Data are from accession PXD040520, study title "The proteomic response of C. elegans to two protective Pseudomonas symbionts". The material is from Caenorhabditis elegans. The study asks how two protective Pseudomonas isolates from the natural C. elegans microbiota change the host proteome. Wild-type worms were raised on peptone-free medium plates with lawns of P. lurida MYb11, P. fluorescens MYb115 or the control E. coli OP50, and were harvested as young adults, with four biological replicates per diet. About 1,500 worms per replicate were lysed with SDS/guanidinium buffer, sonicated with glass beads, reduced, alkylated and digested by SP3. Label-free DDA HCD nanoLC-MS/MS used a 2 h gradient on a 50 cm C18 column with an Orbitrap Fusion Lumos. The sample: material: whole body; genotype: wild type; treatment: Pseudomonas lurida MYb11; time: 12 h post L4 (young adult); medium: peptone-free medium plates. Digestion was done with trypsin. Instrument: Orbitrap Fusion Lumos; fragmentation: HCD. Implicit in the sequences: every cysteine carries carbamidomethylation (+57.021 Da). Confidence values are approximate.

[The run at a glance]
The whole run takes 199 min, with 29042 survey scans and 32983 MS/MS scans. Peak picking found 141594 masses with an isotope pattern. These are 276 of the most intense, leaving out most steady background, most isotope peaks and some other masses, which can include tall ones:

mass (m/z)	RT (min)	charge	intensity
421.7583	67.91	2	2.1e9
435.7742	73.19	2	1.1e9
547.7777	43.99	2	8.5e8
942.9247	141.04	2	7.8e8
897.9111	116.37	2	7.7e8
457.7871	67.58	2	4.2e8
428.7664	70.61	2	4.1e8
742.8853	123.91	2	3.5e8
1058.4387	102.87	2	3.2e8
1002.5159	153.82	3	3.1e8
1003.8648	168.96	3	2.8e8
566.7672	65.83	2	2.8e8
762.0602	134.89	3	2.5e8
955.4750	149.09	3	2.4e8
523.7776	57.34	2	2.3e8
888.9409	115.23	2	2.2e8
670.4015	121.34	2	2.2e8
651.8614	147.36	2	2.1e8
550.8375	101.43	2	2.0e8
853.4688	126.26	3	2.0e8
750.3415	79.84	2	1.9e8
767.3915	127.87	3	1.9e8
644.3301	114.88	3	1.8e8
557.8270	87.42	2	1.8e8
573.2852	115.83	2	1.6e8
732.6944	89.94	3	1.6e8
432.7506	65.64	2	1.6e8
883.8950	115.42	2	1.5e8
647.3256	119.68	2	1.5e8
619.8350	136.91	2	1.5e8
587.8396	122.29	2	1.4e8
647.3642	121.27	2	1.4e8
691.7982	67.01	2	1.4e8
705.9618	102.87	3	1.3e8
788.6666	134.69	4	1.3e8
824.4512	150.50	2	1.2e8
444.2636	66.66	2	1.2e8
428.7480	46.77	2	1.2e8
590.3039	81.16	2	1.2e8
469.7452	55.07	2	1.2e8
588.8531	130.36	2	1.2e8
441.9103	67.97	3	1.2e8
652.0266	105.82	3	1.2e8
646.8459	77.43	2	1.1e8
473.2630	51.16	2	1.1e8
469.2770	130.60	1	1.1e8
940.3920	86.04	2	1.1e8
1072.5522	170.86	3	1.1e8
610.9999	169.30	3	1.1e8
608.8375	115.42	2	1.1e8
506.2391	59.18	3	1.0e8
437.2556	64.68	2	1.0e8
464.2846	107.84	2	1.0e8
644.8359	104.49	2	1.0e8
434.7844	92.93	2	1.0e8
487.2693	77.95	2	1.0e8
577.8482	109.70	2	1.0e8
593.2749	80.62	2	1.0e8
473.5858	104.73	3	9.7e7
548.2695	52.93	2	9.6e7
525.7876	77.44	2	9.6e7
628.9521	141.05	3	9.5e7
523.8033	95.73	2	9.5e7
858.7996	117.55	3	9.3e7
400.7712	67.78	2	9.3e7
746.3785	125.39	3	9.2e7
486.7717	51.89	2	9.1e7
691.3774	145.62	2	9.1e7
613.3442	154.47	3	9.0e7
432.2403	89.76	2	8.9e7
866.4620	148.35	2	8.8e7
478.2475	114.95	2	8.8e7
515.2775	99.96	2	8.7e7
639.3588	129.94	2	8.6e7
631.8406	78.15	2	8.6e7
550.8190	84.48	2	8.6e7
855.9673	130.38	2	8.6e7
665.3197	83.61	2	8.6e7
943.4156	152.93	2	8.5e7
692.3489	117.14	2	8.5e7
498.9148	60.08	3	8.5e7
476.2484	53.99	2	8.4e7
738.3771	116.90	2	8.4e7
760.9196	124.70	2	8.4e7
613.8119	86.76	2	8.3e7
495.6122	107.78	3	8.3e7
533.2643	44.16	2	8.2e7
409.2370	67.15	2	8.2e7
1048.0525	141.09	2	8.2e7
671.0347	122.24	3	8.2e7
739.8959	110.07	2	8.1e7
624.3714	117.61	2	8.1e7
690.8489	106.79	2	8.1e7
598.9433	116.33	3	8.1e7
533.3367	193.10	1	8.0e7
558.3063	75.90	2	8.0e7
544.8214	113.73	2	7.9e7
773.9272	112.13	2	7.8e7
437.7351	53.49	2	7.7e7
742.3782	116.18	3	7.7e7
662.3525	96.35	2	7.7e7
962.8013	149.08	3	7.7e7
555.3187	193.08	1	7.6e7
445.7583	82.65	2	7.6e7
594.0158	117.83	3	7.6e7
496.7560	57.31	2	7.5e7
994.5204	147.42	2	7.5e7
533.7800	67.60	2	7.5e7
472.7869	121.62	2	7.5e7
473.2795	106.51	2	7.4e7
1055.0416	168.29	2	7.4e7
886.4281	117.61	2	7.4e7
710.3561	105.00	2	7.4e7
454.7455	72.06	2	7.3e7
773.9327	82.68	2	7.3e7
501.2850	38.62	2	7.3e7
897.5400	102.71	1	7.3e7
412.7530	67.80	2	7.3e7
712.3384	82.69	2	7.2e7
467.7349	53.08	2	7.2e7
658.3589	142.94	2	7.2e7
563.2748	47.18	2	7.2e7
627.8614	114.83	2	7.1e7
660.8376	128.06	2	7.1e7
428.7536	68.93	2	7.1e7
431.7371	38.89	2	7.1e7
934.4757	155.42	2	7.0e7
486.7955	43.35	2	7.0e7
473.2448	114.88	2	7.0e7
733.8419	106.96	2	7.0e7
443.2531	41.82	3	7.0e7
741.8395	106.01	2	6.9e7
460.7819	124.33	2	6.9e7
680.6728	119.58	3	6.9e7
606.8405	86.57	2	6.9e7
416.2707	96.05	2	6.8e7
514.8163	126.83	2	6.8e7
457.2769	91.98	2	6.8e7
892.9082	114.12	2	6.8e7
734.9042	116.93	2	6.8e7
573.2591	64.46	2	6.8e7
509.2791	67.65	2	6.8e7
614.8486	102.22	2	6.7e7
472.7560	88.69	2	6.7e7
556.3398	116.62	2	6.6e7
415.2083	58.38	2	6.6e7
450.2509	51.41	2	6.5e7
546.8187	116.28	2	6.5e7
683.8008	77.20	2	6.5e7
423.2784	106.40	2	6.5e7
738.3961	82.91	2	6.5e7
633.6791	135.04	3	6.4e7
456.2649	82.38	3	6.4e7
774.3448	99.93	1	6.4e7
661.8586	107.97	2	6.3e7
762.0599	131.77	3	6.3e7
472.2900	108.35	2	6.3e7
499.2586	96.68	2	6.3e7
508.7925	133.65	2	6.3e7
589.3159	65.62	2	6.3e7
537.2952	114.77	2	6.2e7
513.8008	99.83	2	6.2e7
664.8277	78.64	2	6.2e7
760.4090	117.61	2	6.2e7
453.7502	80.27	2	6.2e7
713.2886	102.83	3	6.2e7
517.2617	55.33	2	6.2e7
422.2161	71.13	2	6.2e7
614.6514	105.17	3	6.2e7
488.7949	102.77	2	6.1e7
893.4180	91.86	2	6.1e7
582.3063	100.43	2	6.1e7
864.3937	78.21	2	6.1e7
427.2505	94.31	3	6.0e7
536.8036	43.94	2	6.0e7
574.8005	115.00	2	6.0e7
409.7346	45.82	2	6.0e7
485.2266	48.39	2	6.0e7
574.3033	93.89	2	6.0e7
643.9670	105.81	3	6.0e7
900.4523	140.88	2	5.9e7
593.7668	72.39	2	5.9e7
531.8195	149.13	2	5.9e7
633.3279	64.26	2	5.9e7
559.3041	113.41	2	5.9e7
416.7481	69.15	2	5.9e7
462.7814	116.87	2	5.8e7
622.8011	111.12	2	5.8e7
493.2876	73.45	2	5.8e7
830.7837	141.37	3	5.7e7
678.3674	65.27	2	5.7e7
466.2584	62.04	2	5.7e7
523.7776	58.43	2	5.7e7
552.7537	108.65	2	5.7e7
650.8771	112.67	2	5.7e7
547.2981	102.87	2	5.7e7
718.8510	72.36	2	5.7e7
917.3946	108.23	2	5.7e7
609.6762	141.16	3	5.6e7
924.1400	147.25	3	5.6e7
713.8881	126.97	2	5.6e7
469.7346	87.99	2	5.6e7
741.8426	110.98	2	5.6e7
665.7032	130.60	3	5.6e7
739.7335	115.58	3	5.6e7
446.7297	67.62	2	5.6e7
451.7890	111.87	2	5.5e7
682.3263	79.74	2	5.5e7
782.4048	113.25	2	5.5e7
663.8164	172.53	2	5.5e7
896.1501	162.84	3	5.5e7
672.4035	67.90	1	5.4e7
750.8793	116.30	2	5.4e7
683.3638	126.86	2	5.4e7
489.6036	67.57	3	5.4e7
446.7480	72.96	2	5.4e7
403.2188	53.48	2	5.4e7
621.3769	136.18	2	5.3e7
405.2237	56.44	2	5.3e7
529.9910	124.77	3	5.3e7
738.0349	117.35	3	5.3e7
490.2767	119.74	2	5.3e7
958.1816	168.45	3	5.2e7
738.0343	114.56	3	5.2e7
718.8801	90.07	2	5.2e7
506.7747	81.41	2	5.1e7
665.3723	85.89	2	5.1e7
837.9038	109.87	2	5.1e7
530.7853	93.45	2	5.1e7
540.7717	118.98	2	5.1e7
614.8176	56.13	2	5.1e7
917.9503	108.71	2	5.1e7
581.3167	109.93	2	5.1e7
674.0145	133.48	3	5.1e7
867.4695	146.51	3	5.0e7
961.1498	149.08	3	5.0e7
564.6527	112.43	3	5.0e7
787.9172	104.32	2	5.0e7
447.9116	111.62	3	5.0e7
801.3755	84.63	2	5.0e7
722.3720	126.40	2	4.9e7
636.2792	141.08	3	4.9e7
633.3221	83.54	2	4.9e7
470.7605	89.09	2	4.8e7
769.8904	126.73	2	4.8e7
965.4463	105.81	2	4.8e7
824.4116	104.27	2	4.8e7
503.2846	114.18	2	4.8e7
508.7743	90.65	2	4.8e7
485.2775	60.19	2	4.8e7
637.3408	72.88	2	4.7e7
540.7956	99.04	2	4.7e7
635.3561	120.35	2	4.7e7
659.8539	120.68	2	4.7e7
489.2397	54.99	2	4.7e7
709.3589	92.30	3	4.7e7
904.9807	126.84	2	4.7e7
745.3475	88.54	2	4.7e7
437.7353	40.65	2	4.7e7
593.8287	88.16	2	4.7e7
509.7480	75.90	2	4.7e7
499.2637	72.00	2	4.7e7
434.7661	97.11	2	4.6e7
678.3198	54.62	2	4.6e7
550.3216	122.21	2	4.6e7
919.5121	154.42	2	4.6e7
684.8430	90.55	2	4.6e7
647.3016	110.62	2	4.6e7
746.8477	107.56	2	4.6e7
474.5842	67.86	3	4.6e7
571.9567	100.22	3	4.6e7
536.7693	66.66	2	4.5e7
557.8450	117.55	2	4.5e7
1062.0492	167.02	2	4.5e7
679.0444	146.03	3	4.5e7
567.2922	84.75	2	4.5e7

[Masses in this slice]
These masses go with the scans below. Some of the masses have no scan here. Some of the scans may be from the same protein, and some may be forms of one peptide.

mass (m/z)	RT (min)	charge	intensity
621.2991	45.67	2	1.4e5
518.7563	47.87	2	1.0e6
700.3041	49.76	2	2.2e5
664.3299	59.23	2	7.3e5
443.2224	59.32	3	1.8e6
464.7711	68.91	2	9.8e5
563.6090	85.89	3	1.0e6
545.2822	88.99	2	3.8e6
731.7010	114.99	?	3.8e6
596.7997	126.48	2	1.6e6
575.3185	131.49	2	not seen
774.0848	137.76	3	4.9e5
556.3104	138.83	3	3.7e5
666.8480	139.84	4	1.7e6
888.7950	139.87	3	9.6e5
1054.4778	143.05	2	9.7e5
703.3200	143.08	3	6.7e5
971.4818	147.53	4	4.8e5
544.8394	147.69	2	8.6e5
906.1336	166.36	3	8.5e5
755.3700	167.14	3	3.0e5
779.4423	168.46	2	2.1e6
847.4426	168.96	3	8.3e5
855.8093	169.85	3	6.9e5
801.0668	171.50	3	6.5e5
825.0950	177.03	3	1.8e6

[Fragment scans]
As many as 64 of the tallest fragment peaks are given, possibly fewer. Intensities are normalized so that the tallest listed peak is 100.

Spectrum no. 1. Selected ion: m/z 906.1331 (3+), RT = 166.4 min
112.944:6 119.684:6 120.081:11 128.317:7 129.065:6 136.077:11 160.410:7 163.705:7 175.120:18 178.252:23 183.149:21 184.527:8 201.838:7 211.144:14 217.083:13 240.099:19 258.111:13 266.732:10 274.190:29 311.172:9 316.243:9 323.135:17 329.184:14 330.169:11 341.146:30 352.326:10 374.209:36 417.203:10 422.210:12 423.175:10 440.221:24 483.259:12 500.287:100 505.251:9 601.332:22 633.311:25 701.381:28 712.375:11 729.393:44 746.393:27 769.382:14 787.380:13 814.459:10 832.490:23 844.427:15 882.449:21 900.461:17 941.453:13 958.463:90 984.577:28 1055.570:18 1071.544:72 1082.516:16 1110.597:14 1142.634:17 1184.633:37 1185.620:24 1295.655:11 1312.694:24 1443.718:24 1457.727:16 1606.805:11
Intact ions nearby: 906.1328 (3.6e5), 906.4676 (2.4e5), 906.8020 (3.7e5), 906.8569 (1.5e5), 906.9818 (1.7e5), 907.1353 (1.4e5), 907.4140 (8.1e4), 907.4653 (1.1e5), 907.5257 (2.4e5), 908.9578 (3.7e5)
Rank 1: EQTVSELLPIYMQLLNDQTPEVR (near certain)
Interpreted peaks:
136.077  imm. Y
175.120  y1+
183.149  internal LP-CO
211.144  internal LP
217.083  internal SE
240.099  b2-H2O+
258.111  b2+
274.190  y2+
311.172  internal QTV-H2O
329.184  internal QTV
330.169  internal SEL
341.146  b3-H2O+
374.209  internal PIY
417.203  internal TVSE
440.221  b4-H2O+
483.259  y4-NH3+
500.287  y4+
505.251  internal PIYM
601.332  y5+
633.311  internal PIYMQ
712.375  y6-NH3+
729.393  y6+
746.393  internal PIYMQL
769.382  b7-H2O+
787.380  b7+
844.427  y7+
882.449  b8-H2O+
900.461  b8+
958.463  y8+
1071.544  y9+
1110.597  b10+
1184.633  y10+
1295.655  y11-NH3+
1312.694  y11+
1443.718  y12+
1606.805  y13+
Another precursor seems to contribute: LANITTINTLPPTLLSAGILPQMVAR, charge 3, m/z 906.86; its peaks: y6+ 701.381, y7+ 814.459, y9+ 984.577, y11+ 1142.634

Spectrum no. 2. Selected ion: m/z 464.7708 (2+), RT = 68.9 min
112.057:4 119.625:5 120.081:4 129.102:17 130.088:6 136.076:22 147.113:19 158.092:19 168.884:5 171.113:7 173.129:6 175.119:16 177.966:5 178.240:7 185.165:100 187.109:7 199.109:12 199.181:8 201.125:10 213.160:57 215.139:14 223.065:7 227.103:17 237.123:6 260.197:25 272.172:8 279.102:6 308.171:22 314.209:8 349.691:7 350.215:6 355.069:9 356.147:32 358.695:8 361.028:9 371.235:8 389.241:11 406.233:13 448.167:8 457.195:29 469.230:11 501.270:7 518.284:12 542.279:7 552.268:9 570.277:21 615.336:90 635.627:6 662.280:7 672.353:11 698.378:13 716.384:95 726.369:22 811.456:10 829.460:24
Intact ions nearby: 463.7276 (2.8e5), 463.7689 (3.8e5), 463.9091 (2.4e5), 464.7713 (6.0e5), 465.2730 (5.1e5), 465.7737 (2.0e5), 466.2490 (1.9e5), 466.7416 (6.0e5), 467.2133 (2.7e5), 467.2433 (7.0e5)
Rank 1: VLTPEEIK (near certain)
Interpreted peaks:
129.102  y1-H2O+
130.088  y1-NH3+
147.113  y1+
171.113  internal TP-CO
185.165  a2+
199.109  internal TP
213.160  b2+
215.139  internal LT
227.103  internal PE
260.197  y2+
308.171  y5++
314.209  b3+
349.691  y6-H2O++
356.147  internal PEE
358.695  y6++
389.241  y3+
406.233  y7-H2O++
457.195  internal TPEE
469.230  internal PEEI
518.284  y4+
615.336  y5+
698.378  y6-H2O+
716.384  y6+
811.456  y7-H2O+
829.460  y7+

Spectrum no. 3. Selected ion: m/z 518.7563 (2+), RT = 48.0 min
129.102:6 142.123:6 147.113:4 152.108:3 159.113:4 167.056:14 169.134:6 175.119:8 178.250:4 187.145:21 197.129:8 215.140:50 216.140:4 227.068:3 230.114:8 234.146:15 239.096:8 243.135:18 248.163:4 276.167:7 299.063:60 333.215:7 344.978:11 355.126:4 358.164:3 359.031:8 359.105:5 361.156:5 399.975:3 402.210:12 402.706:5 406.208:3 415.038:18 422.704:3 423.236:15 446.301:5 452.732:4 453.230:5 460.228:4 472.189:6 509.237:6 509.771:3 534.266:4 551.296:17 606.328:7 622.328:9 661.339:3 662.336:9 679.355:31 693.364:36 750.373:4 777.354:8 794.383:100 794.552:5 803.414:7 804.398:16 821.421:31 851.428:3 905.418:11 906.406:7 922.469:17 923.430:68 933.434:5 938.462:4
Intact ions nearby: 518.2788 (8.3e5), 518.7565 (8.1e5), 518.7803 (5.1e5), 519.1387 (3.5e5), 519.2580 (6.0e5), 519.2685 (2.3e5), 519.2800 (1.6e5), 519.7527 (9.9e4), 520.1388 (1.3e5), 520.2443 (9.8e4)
Rank 1: IEDQQFTR (near certain)
Interpreted peaks:
175.119  y1+
215.140  a2+
216.140  a2+ 13C
243.135  b2+
276.167  y2+
358.164  b3+
406.208  y3-NH3+
423.236  y3+
534.266  y4-NH3+
551.296  y4+
661.339  y5-H2O+
662.336  y5-NH3+
679.355  y5+
777.354  y6-NH3+
794.383  y6+
905.418  y7-H2O+
906.406  y7-NH3+
923.430  y7+
Another precursor seems to contribute: LTQSCLVSK, charge 2, m/z 518.28; its peaks: y1+ 147.113, y2+ 234.146, y3+ 333.215, y4+ 446.301, y5+ 606.328, y6+ 693.364, y7+ 821.421, y8+ 922.469

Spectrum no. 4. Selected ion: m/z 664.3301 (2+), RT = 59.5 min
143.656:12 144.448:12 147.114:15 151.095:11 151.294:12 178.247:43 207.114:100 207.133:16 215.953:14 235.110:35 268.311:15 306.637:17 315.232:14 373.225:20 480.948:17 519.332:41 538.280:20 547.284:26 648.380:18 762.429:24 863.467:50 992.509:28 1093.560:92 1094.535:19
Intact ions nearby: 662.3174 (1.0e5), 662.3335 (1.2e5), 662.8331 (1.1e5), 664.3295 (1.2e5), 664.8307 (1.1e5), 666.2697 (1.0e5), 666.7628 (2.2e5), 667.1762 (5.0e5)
Rank 1: SFTETNEPFKK (near certain)
Interpreted peaks:
147.114  y1+
207.114  a2+
235.110  b2+
373.225  internal PFK
519.332  y4+
538.280  y9-H2O++
547.284  y9++
648.380  y5+
863.467  y7+
992.509  y8+
1093.560  y9+

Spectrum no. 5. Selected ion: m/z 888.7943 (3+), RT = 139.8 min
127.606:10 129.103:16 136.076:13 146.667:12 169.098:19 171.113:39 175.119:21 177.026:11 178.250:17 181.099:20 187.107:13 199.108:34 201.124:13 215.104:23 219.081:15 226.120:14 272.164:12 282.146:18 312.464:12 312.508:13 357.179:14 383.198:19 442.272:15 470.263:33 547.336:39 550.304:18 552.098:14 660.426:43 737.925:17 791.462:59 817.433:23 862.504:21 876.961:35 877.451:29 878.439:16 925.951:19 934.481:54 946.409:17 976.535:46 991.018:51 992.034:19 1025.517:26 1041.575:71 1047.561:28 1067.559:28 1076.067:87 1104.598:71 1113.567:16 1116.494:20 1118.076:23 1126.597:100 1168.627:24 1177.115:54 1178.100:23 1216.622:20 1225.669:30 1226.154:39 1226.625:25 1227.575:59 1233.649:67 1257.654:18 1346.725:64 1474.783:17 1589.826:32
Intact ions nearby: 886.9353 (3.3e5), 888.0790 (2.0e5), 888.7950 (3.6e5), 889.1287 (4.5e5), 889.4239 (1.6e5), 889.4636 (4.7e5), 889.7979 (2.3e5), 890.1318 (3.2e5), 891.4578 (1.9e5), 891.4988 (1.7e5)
Rank 1: VDPTTGLIDYDKLEQNAMLFRPK (near certain)
Interpreted peaks:
129.103  y1-H2O+
136.076  imm. Y
171.113  internal GL
181.099  internal PT-H2O
187.107  a2+
199.108  internal PT
215.104  b2+
272.164  internal TGL
357.179  internal PTTG
470.263  internal PTTGL
547.336  y4+
660.426  y5+
737.925  y12++
791.462  y6+
817.433  y21+++
862.504  y7+
876.961  y14++
925.951  y15-NH3++
934.481  y15++
976.535  y8+
991.018  y16++
1047.561  y17++
1067.559  y18-NH3++
1076.067  y18++
1104.598  y9+
1118.076  y19-NH3++
1126.597  y19++
1177.115  y20++
1216.622  y10-NH3+
1233.649  y10+
1346.725  y11+
1589.826  y13+

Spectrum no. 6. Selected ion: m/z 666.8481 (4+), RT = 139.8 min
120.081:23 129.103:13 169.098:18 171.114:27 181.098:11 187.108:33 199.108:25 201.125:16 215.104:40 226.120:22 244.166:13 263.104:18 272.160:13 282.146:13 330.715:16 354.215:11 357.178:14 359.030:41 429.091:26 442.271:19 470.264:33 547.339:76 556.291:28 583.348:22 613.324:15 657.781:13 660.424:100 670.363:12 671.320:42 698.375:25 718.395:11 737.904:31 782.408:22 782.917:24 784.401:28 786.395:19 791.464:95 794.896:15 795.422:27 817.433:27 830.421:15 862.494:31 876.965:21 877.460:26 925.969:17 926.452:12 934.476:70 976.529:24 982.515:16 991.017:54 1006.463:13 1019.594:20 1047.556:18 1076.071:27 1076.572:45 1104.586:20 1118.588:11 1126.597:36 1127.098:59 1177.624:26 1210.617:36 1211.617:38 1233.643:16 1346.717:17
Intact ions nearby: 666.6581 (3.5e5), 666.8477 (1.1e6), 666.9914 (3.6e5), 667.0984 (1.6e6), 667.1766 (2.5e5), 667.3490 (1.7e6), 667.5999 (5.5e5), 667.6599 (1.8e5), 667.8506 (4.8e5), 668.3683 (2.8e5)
The same neutral mass as scan 5, in a different charge state and at about the same time. The peaks in common include scan 5's y11+, y14++, y15++, y16++, y17++, y18++, y19++ and y21+++.
Rank 1: VDPTTGLIDYDKLEQNAMLFRPK (near certain)
Interpreted peaks:
120.081  imm. F
129.103  y1-H2O+
171.114  internal GL
181.098  internal PT-H2O
187.108  a2+
199.108  internal PT
215.104  b2+
244.166  y2+
272.160  internal TGL
330.715  y5++
357.178  internal PTTG
470.264  internal PTTGL
547.339  y4+
583.348  internal PTTGLI
613.324  y21++++
660.424  y5+
737.904  y12++
791.464  y6+
795.422  y13++
817.433  y21+++
862.494  y7+
876.965  y14++
877.460  y14++ 13C
925.969  y15-NH3++
934.476  y15++
976.529  y8+
982.515  y16-NH3++
991.017  y16++
1047.556  y17++
1076.071  y18++
1076.572  y18++ 13C
1104.586  y9+
1126.597  y19++
1127.098  y19++ 13C
1233.643  y10+
1346.717  y11+

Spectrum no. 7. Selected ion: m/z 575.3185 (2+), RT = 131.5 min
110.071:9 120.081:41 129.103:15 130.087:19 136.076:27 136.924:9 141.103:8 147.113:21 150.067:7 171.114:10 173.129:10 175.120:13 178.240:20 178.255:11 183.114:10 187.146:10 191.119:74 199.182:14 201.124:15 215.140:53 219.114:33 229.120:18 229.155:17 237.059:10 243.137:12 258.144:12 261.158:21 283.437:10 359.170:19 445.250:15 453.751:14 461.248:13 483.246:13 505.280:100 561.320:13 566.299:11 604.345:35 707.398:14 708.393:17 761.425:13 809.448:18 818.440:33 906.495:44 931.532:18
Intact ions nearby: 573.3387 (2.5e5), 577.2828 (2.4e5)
Rank 1: AFLDVVPFNK (near certain)
Interpreted peaks:
120.081  imm. F
129.103  y1-H2O+
130.087  y1-NH3+
147.113  y1+
191.119  a2+
201.124  internal LD-CO
219.114  b2+
229.120  internal LD
261.158  y2+
505.280  y4+
604.345  y5+
818.440  y7+
931.532  y8+

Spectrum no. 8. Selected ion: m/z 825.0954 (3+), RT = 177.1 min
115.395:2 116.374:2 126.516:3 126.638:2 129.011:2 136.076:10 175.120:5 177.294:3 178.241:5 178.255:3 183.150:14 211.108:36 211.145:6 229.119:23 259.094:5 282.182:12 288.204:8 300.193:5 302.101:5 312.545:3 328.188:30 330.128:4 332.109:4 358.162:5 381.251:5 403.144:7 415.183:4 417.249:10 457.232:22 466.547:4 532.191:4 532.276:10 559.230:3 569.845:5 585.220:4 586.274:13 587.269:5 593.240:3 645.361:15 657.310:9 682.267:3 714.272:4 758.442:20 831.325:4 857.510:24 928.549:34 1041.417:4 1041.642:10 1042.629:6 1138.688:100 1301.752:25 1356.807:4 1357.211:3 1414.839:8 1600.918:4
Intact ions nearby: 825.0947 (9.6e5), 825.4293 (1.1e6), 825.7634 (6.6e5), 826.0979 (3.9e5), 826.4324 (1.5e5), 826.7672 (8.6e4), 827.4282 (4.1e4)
Rank 1: [Acetyl]-SVVEEATDDALYPIAVLIDELR (near certain)
Interpreted peaks:
136.076  imm. Y
175.120  y1+
183.150  internal PI-CO
211.108  b2-H2O+
211.145  internal PI
229.119  b2+
259.094  internal EE
282.182  internal PIA
288.204  y2+
300.193  a3+
302.101  internal DDA
328.188  b3+
330.128  internal EEA
332.109  internal TDD
358.162  internal VEE
381.251  internal PIAV
415.183  internal DDAL
417.249  y3+
457.232  b4+
532.276  y4+
569.845  y10++
586.274  b5+
645.361  y5+
657.310  b6+
758.442  y6+
857.510  y7+
928.549  y8+
1041.642  y9+
1138.688  y10+
1301.752  y11+
1414.839  y12+
1600.918  y14+

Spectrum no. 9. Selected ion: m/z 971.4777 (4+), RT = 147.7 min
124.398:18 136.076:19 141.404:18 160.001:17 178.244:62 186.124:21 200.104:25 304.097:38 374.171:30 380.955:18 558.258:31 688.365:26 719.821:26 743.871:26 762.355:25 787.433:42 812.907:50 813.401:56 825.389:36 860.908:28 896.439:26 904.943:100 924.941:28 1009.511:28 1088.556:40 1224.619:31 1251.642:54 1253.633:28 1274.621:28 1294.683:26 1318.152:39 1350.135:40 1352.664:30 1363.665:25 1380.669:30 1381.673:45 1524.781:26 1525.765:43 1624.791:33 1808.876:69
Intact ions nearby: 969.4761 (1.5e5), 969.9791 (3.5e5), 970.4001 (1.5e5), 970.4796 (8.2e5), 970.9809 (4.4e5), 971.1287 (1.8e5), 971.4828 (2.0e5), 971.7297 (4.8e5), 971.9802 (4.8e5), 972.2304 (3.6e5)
Rank 1: AGAYLM[Oxidation]SDM[Oxidation]AHISGLVAAGLIPSPFEYSDVVTTTTHK (very likely)
Interpreted peaks:
136.076  imm. Y
200.104  b3+
374.171  internal PFE
558.258  internal PSPFE
688.365  y6+
787.433  y7+
812.907  y14++
813.401  y14++ 13C
825.389  b16++
860.908  b17++
904.943  y16++
924.941  b19++
1009.511  y18-NH3++
1088.556  y10+
1380.669  y12+
1381.673  y12+ 13C
1624.791  y14+
1808.876  y16+

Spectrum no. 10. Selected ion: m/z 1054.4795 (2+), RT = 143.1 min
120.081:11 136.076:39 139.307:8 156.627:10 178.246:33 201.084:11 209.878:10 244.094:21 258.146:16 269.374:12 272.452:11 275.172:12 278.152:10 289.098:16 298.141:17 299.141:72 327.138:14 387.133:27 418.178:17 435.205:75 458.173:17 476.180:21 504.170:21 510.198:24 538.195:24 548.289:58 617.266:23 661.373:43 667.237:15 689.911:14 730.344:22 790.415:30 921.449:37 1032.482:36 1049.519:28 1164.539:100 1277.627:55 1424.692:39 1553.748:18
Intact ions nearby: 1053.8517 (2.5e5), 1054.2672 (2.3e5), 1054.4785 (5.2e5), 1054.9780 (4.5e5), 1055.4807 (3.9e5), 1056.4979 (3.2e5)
Rank 1: YYGGNEFIDQMELLCQK (near certain)
Interpreted peaks:
120.081  imm. F
136.076  imm. Y
244.094  internal NE
258.146  y2-NH3+
275.172  y2+
289.098  internal CQ
299.141  a2+
327.138  b2+
418.178  y3-NH3+
435.205  y3+
538.195  b5-NH3+
548.289  y4+
661.373  y5+
667.237  b6-NH3+
790.415  y6+
921.449  y7+
1032.482  y8-NH3+
1049.519  y8+
1164.539  y9+
1277.627  y10+
1424.692  y11+
1553.748  y12+

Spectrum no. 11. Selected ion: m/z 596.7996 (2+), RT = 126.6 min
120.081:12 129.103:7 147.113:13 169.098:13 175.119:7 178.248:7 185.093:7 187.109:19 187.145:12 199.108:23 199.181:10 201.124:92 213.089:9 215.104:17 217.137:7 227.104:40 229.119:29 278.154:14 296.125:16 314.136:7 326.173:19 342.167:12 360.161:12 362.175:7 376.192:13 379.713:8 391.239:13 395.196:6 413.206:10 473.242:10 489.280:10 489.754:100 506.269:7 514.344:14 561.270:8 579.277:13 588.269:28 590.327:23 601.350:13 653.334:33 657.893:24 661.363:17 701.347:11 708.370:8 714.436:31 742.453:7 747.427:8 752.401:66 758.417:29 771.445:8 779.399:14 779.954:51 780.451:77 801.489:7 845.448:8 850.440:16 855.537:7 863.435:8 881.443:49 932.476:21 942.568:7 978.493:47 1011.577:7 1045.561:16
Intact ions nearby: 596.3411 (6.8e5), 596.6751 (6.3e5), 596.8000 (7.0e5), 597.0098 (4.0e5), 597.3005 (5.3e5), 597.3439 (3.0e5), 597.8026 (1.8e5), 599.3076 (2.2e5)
Rank 1: VDPEVFDIMK (near certain)
Interpreted peaks:
120.081  imm. F
129.103  y1-H2O+
147.113  y1+
187.109  a2+
215.104  b2+
278.154  y2+
326.173  internal PEV
360.161  internal DIM
362.175  internal VFD
391.239  y3+
473.242  internal PEVF
489.754  y8++
506.269  y4+
588.269  internal PEVFD
653.334  y5+
752.401  y6+
863.435  y7-H2O+
881.443  y7+
978.493  y8+

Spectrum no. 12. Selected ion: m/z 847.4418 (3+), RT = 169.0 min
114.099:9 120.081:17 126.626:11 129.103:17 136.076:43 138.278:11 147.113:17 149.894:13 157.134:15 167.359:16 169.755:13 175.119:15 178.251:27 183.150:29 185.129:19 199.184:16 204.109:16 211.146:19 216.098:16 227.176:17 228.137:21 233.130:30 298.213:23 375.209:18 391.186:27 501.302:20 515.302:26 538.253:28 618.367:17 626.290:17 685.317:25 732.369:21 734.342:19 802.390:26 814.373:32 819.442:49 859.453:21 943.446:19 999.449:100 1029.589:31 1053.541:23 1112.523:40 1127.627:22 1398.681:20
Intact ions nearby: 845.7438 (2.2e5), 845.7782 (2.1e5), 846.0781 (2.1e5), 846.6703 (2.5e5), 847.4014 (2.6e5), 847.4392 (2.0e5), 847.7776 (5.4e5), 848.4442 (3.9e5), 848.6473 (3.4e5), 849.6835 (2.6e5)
Rank 1: LAIVQFM[Oxidation]PLLASQLGQEFFDEK (near certain)
Interpreted peaks:
120.081  imm. F
129.103  y1-H2O+
147.113  y1+
157.134  a2+
183.150  internal PL-CO
185.129  b2+
211.146  internal PL
216.098  internal SQ
227.176  internal LL
228.137  internal VQ
298.213  b3+
391.186  y3+
538.253  y4+
685.317  y5+
814.373  y6+
819.442  b7+
999.449  y8+
1029.589  b9+
1112.523  y9+
1398.681  y12+

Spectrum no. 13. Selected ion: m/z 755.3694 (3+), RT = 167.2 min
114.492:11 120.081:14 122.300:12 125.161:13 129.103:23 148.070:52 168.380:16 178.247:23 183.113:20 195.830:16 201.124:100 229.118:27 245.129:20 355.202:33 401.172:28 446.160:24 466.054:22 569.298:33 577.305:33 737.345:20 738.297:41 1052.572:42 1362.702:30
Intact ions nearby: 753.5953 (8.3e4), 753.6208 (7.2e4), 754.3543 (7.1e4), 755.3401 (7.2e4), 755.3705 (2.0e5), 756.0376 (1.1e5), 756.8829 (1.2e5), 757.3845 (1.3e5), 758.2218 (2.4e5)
Rank 1: DIDGIMEQYFTFVKPAFDK (very likely)
Interpreted peaks:
120.081  imm. F
129.103  y1-H2O+
201.124  a2+
229.118  b2+
245.129  internal IM
401.172  b4+
577.305  y5+
1052.572  y9+
1362.702  y11+

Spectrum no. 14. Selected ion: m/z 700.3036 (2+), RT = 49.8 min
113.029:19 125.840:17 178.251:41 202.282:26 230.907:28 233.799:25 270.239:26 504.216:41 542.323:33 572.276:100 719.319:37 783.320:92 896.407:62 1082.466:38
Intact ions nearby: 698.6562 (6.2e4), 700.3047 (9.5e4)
Rank 1: AVM[Oxidation]DALGSAM[Oxidation]CNK (very likely)
Interpreted peaks:
504.216  b5+
719.319  y7-CH4SO+
783.320  y7+
896.407  y8+
1082.466  y10+

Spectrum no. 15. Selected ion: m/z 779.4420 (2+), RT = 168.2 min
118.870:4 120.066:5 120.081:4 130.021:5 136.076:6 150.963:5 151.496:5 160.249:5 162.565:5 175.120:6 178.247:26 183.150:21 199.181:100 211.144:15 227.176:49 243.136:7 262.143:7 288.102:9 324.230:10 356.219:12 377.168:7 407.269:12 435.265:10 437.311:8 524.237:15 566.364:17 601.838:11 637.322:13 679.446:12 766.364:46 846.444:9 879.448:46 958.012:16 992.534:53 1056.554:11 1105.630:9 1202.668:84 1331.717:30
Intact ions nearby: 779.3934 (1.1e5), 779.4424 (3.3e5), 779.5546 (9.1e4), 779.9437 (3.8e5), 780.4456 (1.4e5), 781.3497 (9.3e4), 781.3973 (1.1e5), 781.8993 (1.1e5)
Rank 1: LIEPILIELFDDK (near certain)
Interpreted peaks:
120.081  imm. F
183.150  internal PI-CO
199.181  a2+
211.144  internal PI
227.176  b2+
243.136  internal IE
262.143  y2+
324.230  internal PIL
356.219  b3+
377.168  y3+
435.265  b4-H2O+
437.311  internal PILI
524.237  y4+
601.838  y10++
637.322  y5+
679.446  b6+
766.364  y6+
879.448  y7+
992.534  y8+
1202.668  y10+
1331.717  y11+

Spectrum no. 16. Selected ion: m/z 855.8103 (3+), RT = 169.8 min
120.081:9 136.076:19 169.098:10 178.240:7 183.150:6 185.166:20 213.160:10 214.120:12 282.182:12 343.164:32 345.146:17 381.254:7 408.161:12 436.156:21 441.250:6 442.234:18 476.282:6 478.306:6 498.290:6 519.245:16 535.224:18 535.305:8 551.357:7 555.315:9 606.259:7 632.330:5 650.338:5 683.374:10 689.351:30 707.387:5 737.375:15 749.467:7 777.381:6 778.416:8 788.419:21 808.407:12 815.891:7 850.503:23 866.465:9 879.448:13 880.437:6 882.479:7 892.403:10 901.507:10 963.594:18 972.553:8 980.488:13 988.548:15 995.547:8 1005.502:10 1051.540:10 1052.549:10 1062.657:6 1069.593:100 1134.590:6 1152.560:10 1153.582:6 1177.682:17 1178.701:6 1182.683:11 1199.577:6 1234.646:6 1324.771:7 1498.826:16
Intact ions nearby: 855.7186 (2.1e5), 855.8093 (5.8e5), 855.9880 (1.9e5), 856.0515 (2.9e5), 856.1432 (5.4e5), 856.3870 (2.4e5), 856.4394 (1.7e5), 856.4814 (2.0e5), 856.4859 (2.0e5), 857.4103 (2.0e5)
Rank 1: VNEVIGAAQLSTSLLPAIVGLAEDGK (near certain)
Interpreted peaks:
169.098  internal PA
185.166  internal VI-CO
213.160  internal VI
214.120  b2+
282.182  internal LPA
343.164  b3+
381.254  internal PAIV
442.234  b4+
519.245  y5+
535.305  y11++
551.357  internal PAIVGL
555.315  b5+
632.330  y6+
683.374  b7+
689.351  y7+
788.419  y8+
882.479  b9+
901.507  y9+
972.553  y10+
995.547  b10+
1069.593  y11+
1182.683  y12+

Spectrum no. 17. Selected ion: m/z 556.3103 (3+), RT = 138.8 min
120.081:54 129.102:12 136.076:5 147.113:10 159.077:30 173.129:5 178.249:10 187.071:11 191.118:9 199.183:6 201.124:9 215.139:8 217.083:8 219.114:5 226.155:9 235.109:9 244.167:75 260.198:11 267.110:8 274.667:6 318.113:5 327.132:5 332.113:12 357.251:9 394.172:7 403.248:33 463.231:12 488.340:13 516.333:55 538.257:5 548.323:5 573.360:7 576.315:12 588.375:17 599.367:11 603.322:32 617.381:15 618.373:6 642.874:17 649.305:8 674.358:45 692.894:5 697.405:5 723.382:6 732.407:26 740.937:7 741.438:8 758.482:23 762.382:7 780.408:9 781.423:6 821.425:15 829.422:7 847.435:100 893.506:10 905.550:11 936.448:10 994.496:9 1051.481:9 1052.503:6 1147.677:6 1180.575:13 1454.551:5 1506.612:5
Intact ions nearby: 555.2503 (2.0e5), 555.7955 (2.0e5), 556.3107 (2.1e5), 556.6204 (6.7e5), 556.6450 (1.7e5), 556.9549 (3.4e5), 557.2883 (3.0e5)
Rank 1: DAPVHELFGINTILK (near certain)
Interpreted peaks:
120.081  imm. F
129.102  y1-H2O+
147.113  y1+
159.077  a2+
187.071  b2+
260.198  y2+
463.231  internal PVHE
576.315  internal PVHEL
588.375  y5+
642.874  y11++
649.305  b6+
723.382  internal PVHELF
740.937  y13++
741.438  y13++ 13C
758.482  y7+
762.382  b7+
905.550  y8+
1147.677  y10+
Another precursor seems to contribute: RVFITDDFADMLPK, charge 3, m/z 556.62; its peaks: y2+ 244.167, y3+ 357.251, b3+ 403.248, b4+ 516.333, y5+ 603.322, b5+ 617.381, y6+ 674.358, b6+ 732.407, y7+ 821.425, b7+ 847.435, y8+ 936.448, y9+ 1051.481, b10+ 1180.575

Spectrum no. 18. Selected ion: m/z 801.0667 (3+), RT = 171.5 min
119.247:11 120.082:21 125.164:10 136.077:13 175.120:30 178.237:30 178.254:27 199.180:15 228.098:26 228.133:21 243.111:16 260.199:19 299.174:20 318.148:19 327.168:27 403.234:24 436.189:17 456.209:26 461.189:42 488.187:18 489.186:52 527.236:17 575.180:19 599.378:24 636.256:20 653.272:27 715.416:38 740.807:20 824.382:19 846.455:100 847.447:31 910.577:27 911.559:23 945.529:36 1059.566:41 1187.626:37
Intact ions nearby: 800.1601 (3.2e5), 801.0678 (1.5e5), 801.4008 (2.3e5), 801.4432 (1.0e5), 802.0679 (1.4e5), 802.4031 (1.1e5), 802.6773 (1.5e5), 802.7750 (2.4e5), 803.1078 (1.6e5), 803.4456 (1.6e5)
Rank 1: GGENDVAIDMIVQNVMAQLVER (very likely)
Interpreted peaks:
175.120  y1+
403.234  y3+
715.416  y6+
846.455  y7+
945.529  y8+
1059.566  y9+
1187.626  y10+

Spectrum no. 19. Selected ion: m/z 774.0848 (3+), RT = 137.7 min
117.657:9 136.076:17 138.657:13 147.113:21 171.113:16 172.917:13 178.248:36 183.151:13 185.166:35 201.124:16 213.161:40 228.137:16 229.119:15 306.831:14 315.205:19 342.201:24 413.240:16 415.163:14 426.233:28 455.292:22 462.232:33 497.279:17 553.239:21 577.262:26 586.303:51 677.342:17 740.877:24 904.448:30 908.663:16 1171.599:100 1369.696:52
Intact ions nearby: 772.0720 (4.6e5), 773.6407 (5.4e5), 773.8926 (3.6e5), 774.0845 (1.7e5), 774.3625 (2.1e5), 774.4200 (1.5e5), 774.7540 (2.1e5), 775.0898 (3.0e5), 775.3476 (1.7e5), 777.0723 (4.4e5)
Rank 1: IVEIAPSIQPTPGLEVVDATDR (very likely)
Interpreted peaks:
171.113  internal GL
185.166  a2+
201.124  internal SI
213.161  b2+
229.119  internal VE
342.201  b3+
413.240  internal VEIA
426.233  internal PSIQ
455.292  b4+
462.232  y4+
577.262  y5+
586.303  y11++
740.877  y14-NH3++
904.448  y8+
1171.599  y11+
1369.696  y13+

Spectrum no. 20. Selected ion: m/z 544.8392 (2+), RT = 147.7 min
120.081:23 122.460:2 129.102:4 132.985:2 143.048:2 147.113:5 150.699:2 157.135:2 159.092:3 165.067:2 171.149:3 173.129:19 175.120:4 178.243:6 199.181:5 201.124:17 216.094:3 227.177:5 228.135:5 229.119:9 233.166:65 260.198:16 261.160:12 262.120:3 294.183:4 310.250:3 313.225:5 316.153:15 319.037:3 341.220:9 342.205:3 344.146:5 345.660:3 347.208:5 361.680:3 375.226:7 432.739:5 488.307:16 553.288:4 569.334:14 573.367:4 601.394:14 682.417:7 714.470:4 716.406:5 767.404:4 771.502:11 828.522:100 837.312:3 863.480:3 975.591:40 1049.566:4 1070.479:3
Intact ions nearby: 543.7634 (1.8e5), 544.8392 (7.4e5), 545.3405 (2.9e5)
Rank 1: LFGGLILDIK (near certain)
Interpreted peaks:
120.081  imm. F
129.102  y1-H2O+
147.113  y1+
199.181  internal LI-CO
201.124  internal LD-CO
227.177  internal LI
228.135  internal GGL
229.119  internal LD
233.166  a2+
260.198  y2+
261.160  b2+
262.120  internal FGG
341.220  internal GGLI
342.205  internal ILD
375.226  y3+
488.307  y4+
601.394  y5+
771.502  y7+
828.522  y8+
975.591  y9+

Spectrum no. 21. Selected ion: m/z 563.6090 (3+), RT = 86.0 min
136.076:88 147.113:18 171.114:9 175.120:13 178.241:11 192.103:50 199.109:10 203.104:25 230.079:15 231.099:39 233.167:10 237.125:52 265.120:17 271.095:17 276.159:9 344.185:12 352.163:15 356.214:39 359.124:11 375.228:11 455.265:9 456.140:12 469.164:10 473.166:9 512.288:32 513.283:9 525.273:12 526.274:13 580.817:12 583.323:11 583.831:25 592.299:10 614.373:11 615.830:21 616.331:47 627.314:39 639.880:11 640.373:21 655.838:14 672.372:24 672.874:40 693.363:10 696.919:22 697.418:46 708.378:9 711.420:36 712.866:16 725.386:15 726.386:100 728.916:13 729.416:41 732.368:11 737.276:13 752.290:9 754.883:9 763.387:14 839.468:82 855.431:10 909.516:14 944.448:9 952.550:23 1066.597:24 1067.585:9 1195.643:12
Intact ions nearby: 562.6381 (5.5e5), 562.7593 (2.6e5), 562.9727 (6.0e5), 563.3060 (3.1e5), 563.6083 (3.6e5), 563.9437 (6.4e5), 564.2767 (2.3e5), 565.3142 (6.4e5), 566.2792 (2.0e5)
Rank 1: YTNN[Deamidated]ENILVDHVEK (very likely); or YTNNEN[Deamidated]ILVDHVEK (long shot); or YTN[Deamidated]NENILVDHVEK (long shot)
These differ only in where the modification sits.
Interpreted peaks under the best match:
136.076  imm. Y
147.113  y1+
230.079  internal NN[Deamidated]
237.125  a2+
265.120  b2+
276.159  y2+
352.163  internal VDH
359.124  internal NN[Deamidated]E
375.228  y3+
473.166  internal NN[Deamidated]EN
512.288  y4+
627.314  y5+
655.838  y11++
708.378  y6-H2O+
712.866  y12++
726.386  y6+
737.276  b6+
754.883  y13-NH3++
763.387  y13++
839.468  y7+
952.550  y8+
1066.597  y9+
1195.643  y10+

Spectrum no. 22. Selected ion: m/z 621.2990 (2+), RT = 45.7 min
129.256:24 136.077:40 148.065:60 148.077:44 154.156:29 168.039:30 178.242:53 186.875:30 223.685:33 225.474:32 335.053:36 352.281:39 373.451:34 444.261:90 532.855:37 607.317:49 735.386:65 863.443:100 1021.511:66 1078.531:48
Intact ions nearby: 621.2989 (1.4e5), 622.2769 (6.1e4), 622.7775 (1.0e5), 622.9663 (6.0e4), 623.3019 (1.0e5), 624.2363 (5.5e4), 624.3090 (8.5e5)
Rank 1: YGGTGAQYPATR (near certain)
Interpreted peaks:
136.077  imm. Y
444.261  y4+
607.317  y5+
735.386  y6+
863.443  y8+
1021.511  y10+
1078.531  y11+

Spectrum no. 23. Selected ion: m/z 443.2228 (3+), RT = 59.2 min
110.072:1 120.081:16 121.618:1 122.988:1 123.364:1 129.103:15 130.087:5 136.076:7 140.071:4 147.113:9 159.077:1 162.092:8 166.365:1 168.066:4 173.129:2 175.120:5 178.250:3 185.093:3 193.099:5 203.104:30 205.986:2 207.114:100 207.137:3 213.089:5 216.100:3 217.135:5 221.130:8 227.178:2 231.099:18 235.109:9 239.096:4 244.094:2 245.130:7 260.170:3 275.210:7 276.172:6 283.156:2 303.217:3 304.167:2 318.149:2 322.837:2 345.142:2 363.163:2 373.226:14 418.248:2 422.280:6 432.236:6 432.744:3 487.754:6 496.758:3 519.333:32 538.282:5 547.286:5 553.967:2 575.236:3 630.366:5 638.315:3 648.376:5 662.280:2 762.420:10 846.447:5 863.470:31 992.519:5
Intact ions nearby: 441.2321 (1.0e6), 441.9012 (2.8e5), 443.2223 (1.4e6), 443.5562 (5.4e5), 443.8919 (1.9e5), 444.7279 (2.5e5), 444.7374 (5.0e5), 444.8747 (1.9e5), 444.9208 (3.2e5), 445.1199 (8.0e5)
Same neutral mass as scan 4, at another charge and at about the same time. The peaks in common include scan 4's b2+, y1+, y4+, y5+, y7+, y8+ and y9++.
Rank 1: SFTETNEPFKK (near certain)
Interpreted peaks:
120.081  imm. F
129.103  y1-H2O+
130.087  y1-NH3+
147.113  y1+
203.104  internal TE-CO
207.114  a2+
213.089  internal TE-H2O
216.100  internal TN
217.135  internal PF-CO
231.099  internal TE
235.109  b2+
244.094  internal NE
245.130  internal PF
260.170  y4++
275.210  y2+
276.172  internal FK
318.149  b3-H2O+
345.142  internal ETN
373.226  internal PFK
422.280  y3+
432.236  y7++
487.754  y8-H2O++
496.758  y8++
519.333  y4+
538.282  y9-H2O++
547.286  y9++
630.366  y5-H2O+
648.376  y5+
662.280  b6-H2O+
762.420  y6+
846.447  y7-NH3+
863.470  y7+
992.519  y8+

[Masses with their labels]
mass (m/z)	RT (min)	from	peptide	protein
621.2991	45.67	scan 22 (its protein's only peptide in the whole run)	YGGTGAQYPATR	F-box domain-containing protein (Q3V5I5) (rests on one peptide)
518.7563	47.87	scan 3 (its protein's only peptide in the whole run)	IEDQQFTR	aqp-8 (rests on one peptide)
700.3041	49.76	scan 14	AVM[Oxidation]DALGSAM[Oxidation]CNK	mel-32
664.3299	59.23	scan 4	SFTETNEPFKK	mel-32
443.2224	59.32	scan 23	SFTETNEPFKK	mel-32
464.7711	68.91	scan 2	VLTPEEIK	Uridine kinase (H2L2A8)
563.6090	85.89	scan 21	YTNN[Deamidated]ENILVDHVEK (site uncertain)	mel-32
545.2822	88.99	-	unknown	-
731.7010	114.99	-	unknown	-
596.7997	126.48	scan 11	VDPEVFDIMK	mel-32
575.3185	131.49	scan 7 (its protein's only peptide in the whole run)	AFLDVVPFNK	tRNA (guanine(10)-N(2))-methyltransferase TRMT11 (Q9N4H1) (rests on one peptide)
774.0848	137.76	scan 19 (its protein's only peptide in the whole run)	IVEIAPSIQPTPGLEVVDATDR	dhp-2 (rests on one peptide)
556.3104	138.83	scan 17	DAPVHELFGINTILK	Sugar phosphate phosphatase (O45417)
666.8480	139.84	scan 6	VDPTTGLIDYDKLEQNAMLFRPK	mel-32
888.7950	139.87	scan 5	VDPTTGLIDYDKLEQNAMLFRPK	mel-32
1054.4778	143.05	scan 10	YYGGNEFIDQMELLCQK	mel-32
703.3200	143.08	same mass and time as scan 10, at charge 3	YYGGNEFIDQMELLCQK	mel-32
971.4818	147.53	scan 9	AGAYLM[Oxidation]SDM[Oxidation]AHISGLVAAGLIPSPFEYSDVVTTTTHK	mel-32
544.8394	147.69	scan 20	LFGGLILDIK	abts-1
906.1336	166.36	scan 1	EQTVSELLPIYMQLLNDQTPEVR	paa-1
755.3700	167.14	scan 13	DIDGIMEQYFTFVKPAFDK	Uridine kinase (H2L2A8)
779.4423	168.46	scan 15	LIEPILIELFDDK	paa-1
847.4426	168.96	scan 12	LAIVQFM[Oxidation]PLLASQLGQEFFDEK	paa-1
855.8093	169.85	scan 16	VNEVIGAAQLSTSLLPAIVGLAEDGK	paa-1
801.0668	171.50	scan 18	GGENDVAIDMIVQNVMAQLVER	Uridine kinase (H2L2A8)
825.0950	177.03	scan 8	[Acetyl]-SVVEEATDDALYPIAVLIDELR	paa-1

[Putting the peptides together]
- Scans 1, 8, 12, 15 and 16: 5 peptides of Probable serine/threonine-protein phosphatase PP2A regulatory subunit (paa-1, Q09543). These scans cover residues 2-23, 245-257, 361-383, 393-418 and 423-444 of its 590 residues.
- Scans 2, 13 and 18: 3 peptides of Uridine kinase (CELE_F19B6.1, H2L2A8). These scans cover residues 158-165, 268-286 and 302-323 of its 569 residues.
- Scans 4, 5, 6, 9, 10, 11, 14, 21 and 23: 7 peptides of Serine hydroxymethyltransferase (mel-32, P50432). These scans cover residues 41-64, 86-98, 108-124, 200-222, 247-283 and 473-483 of its 507 residues.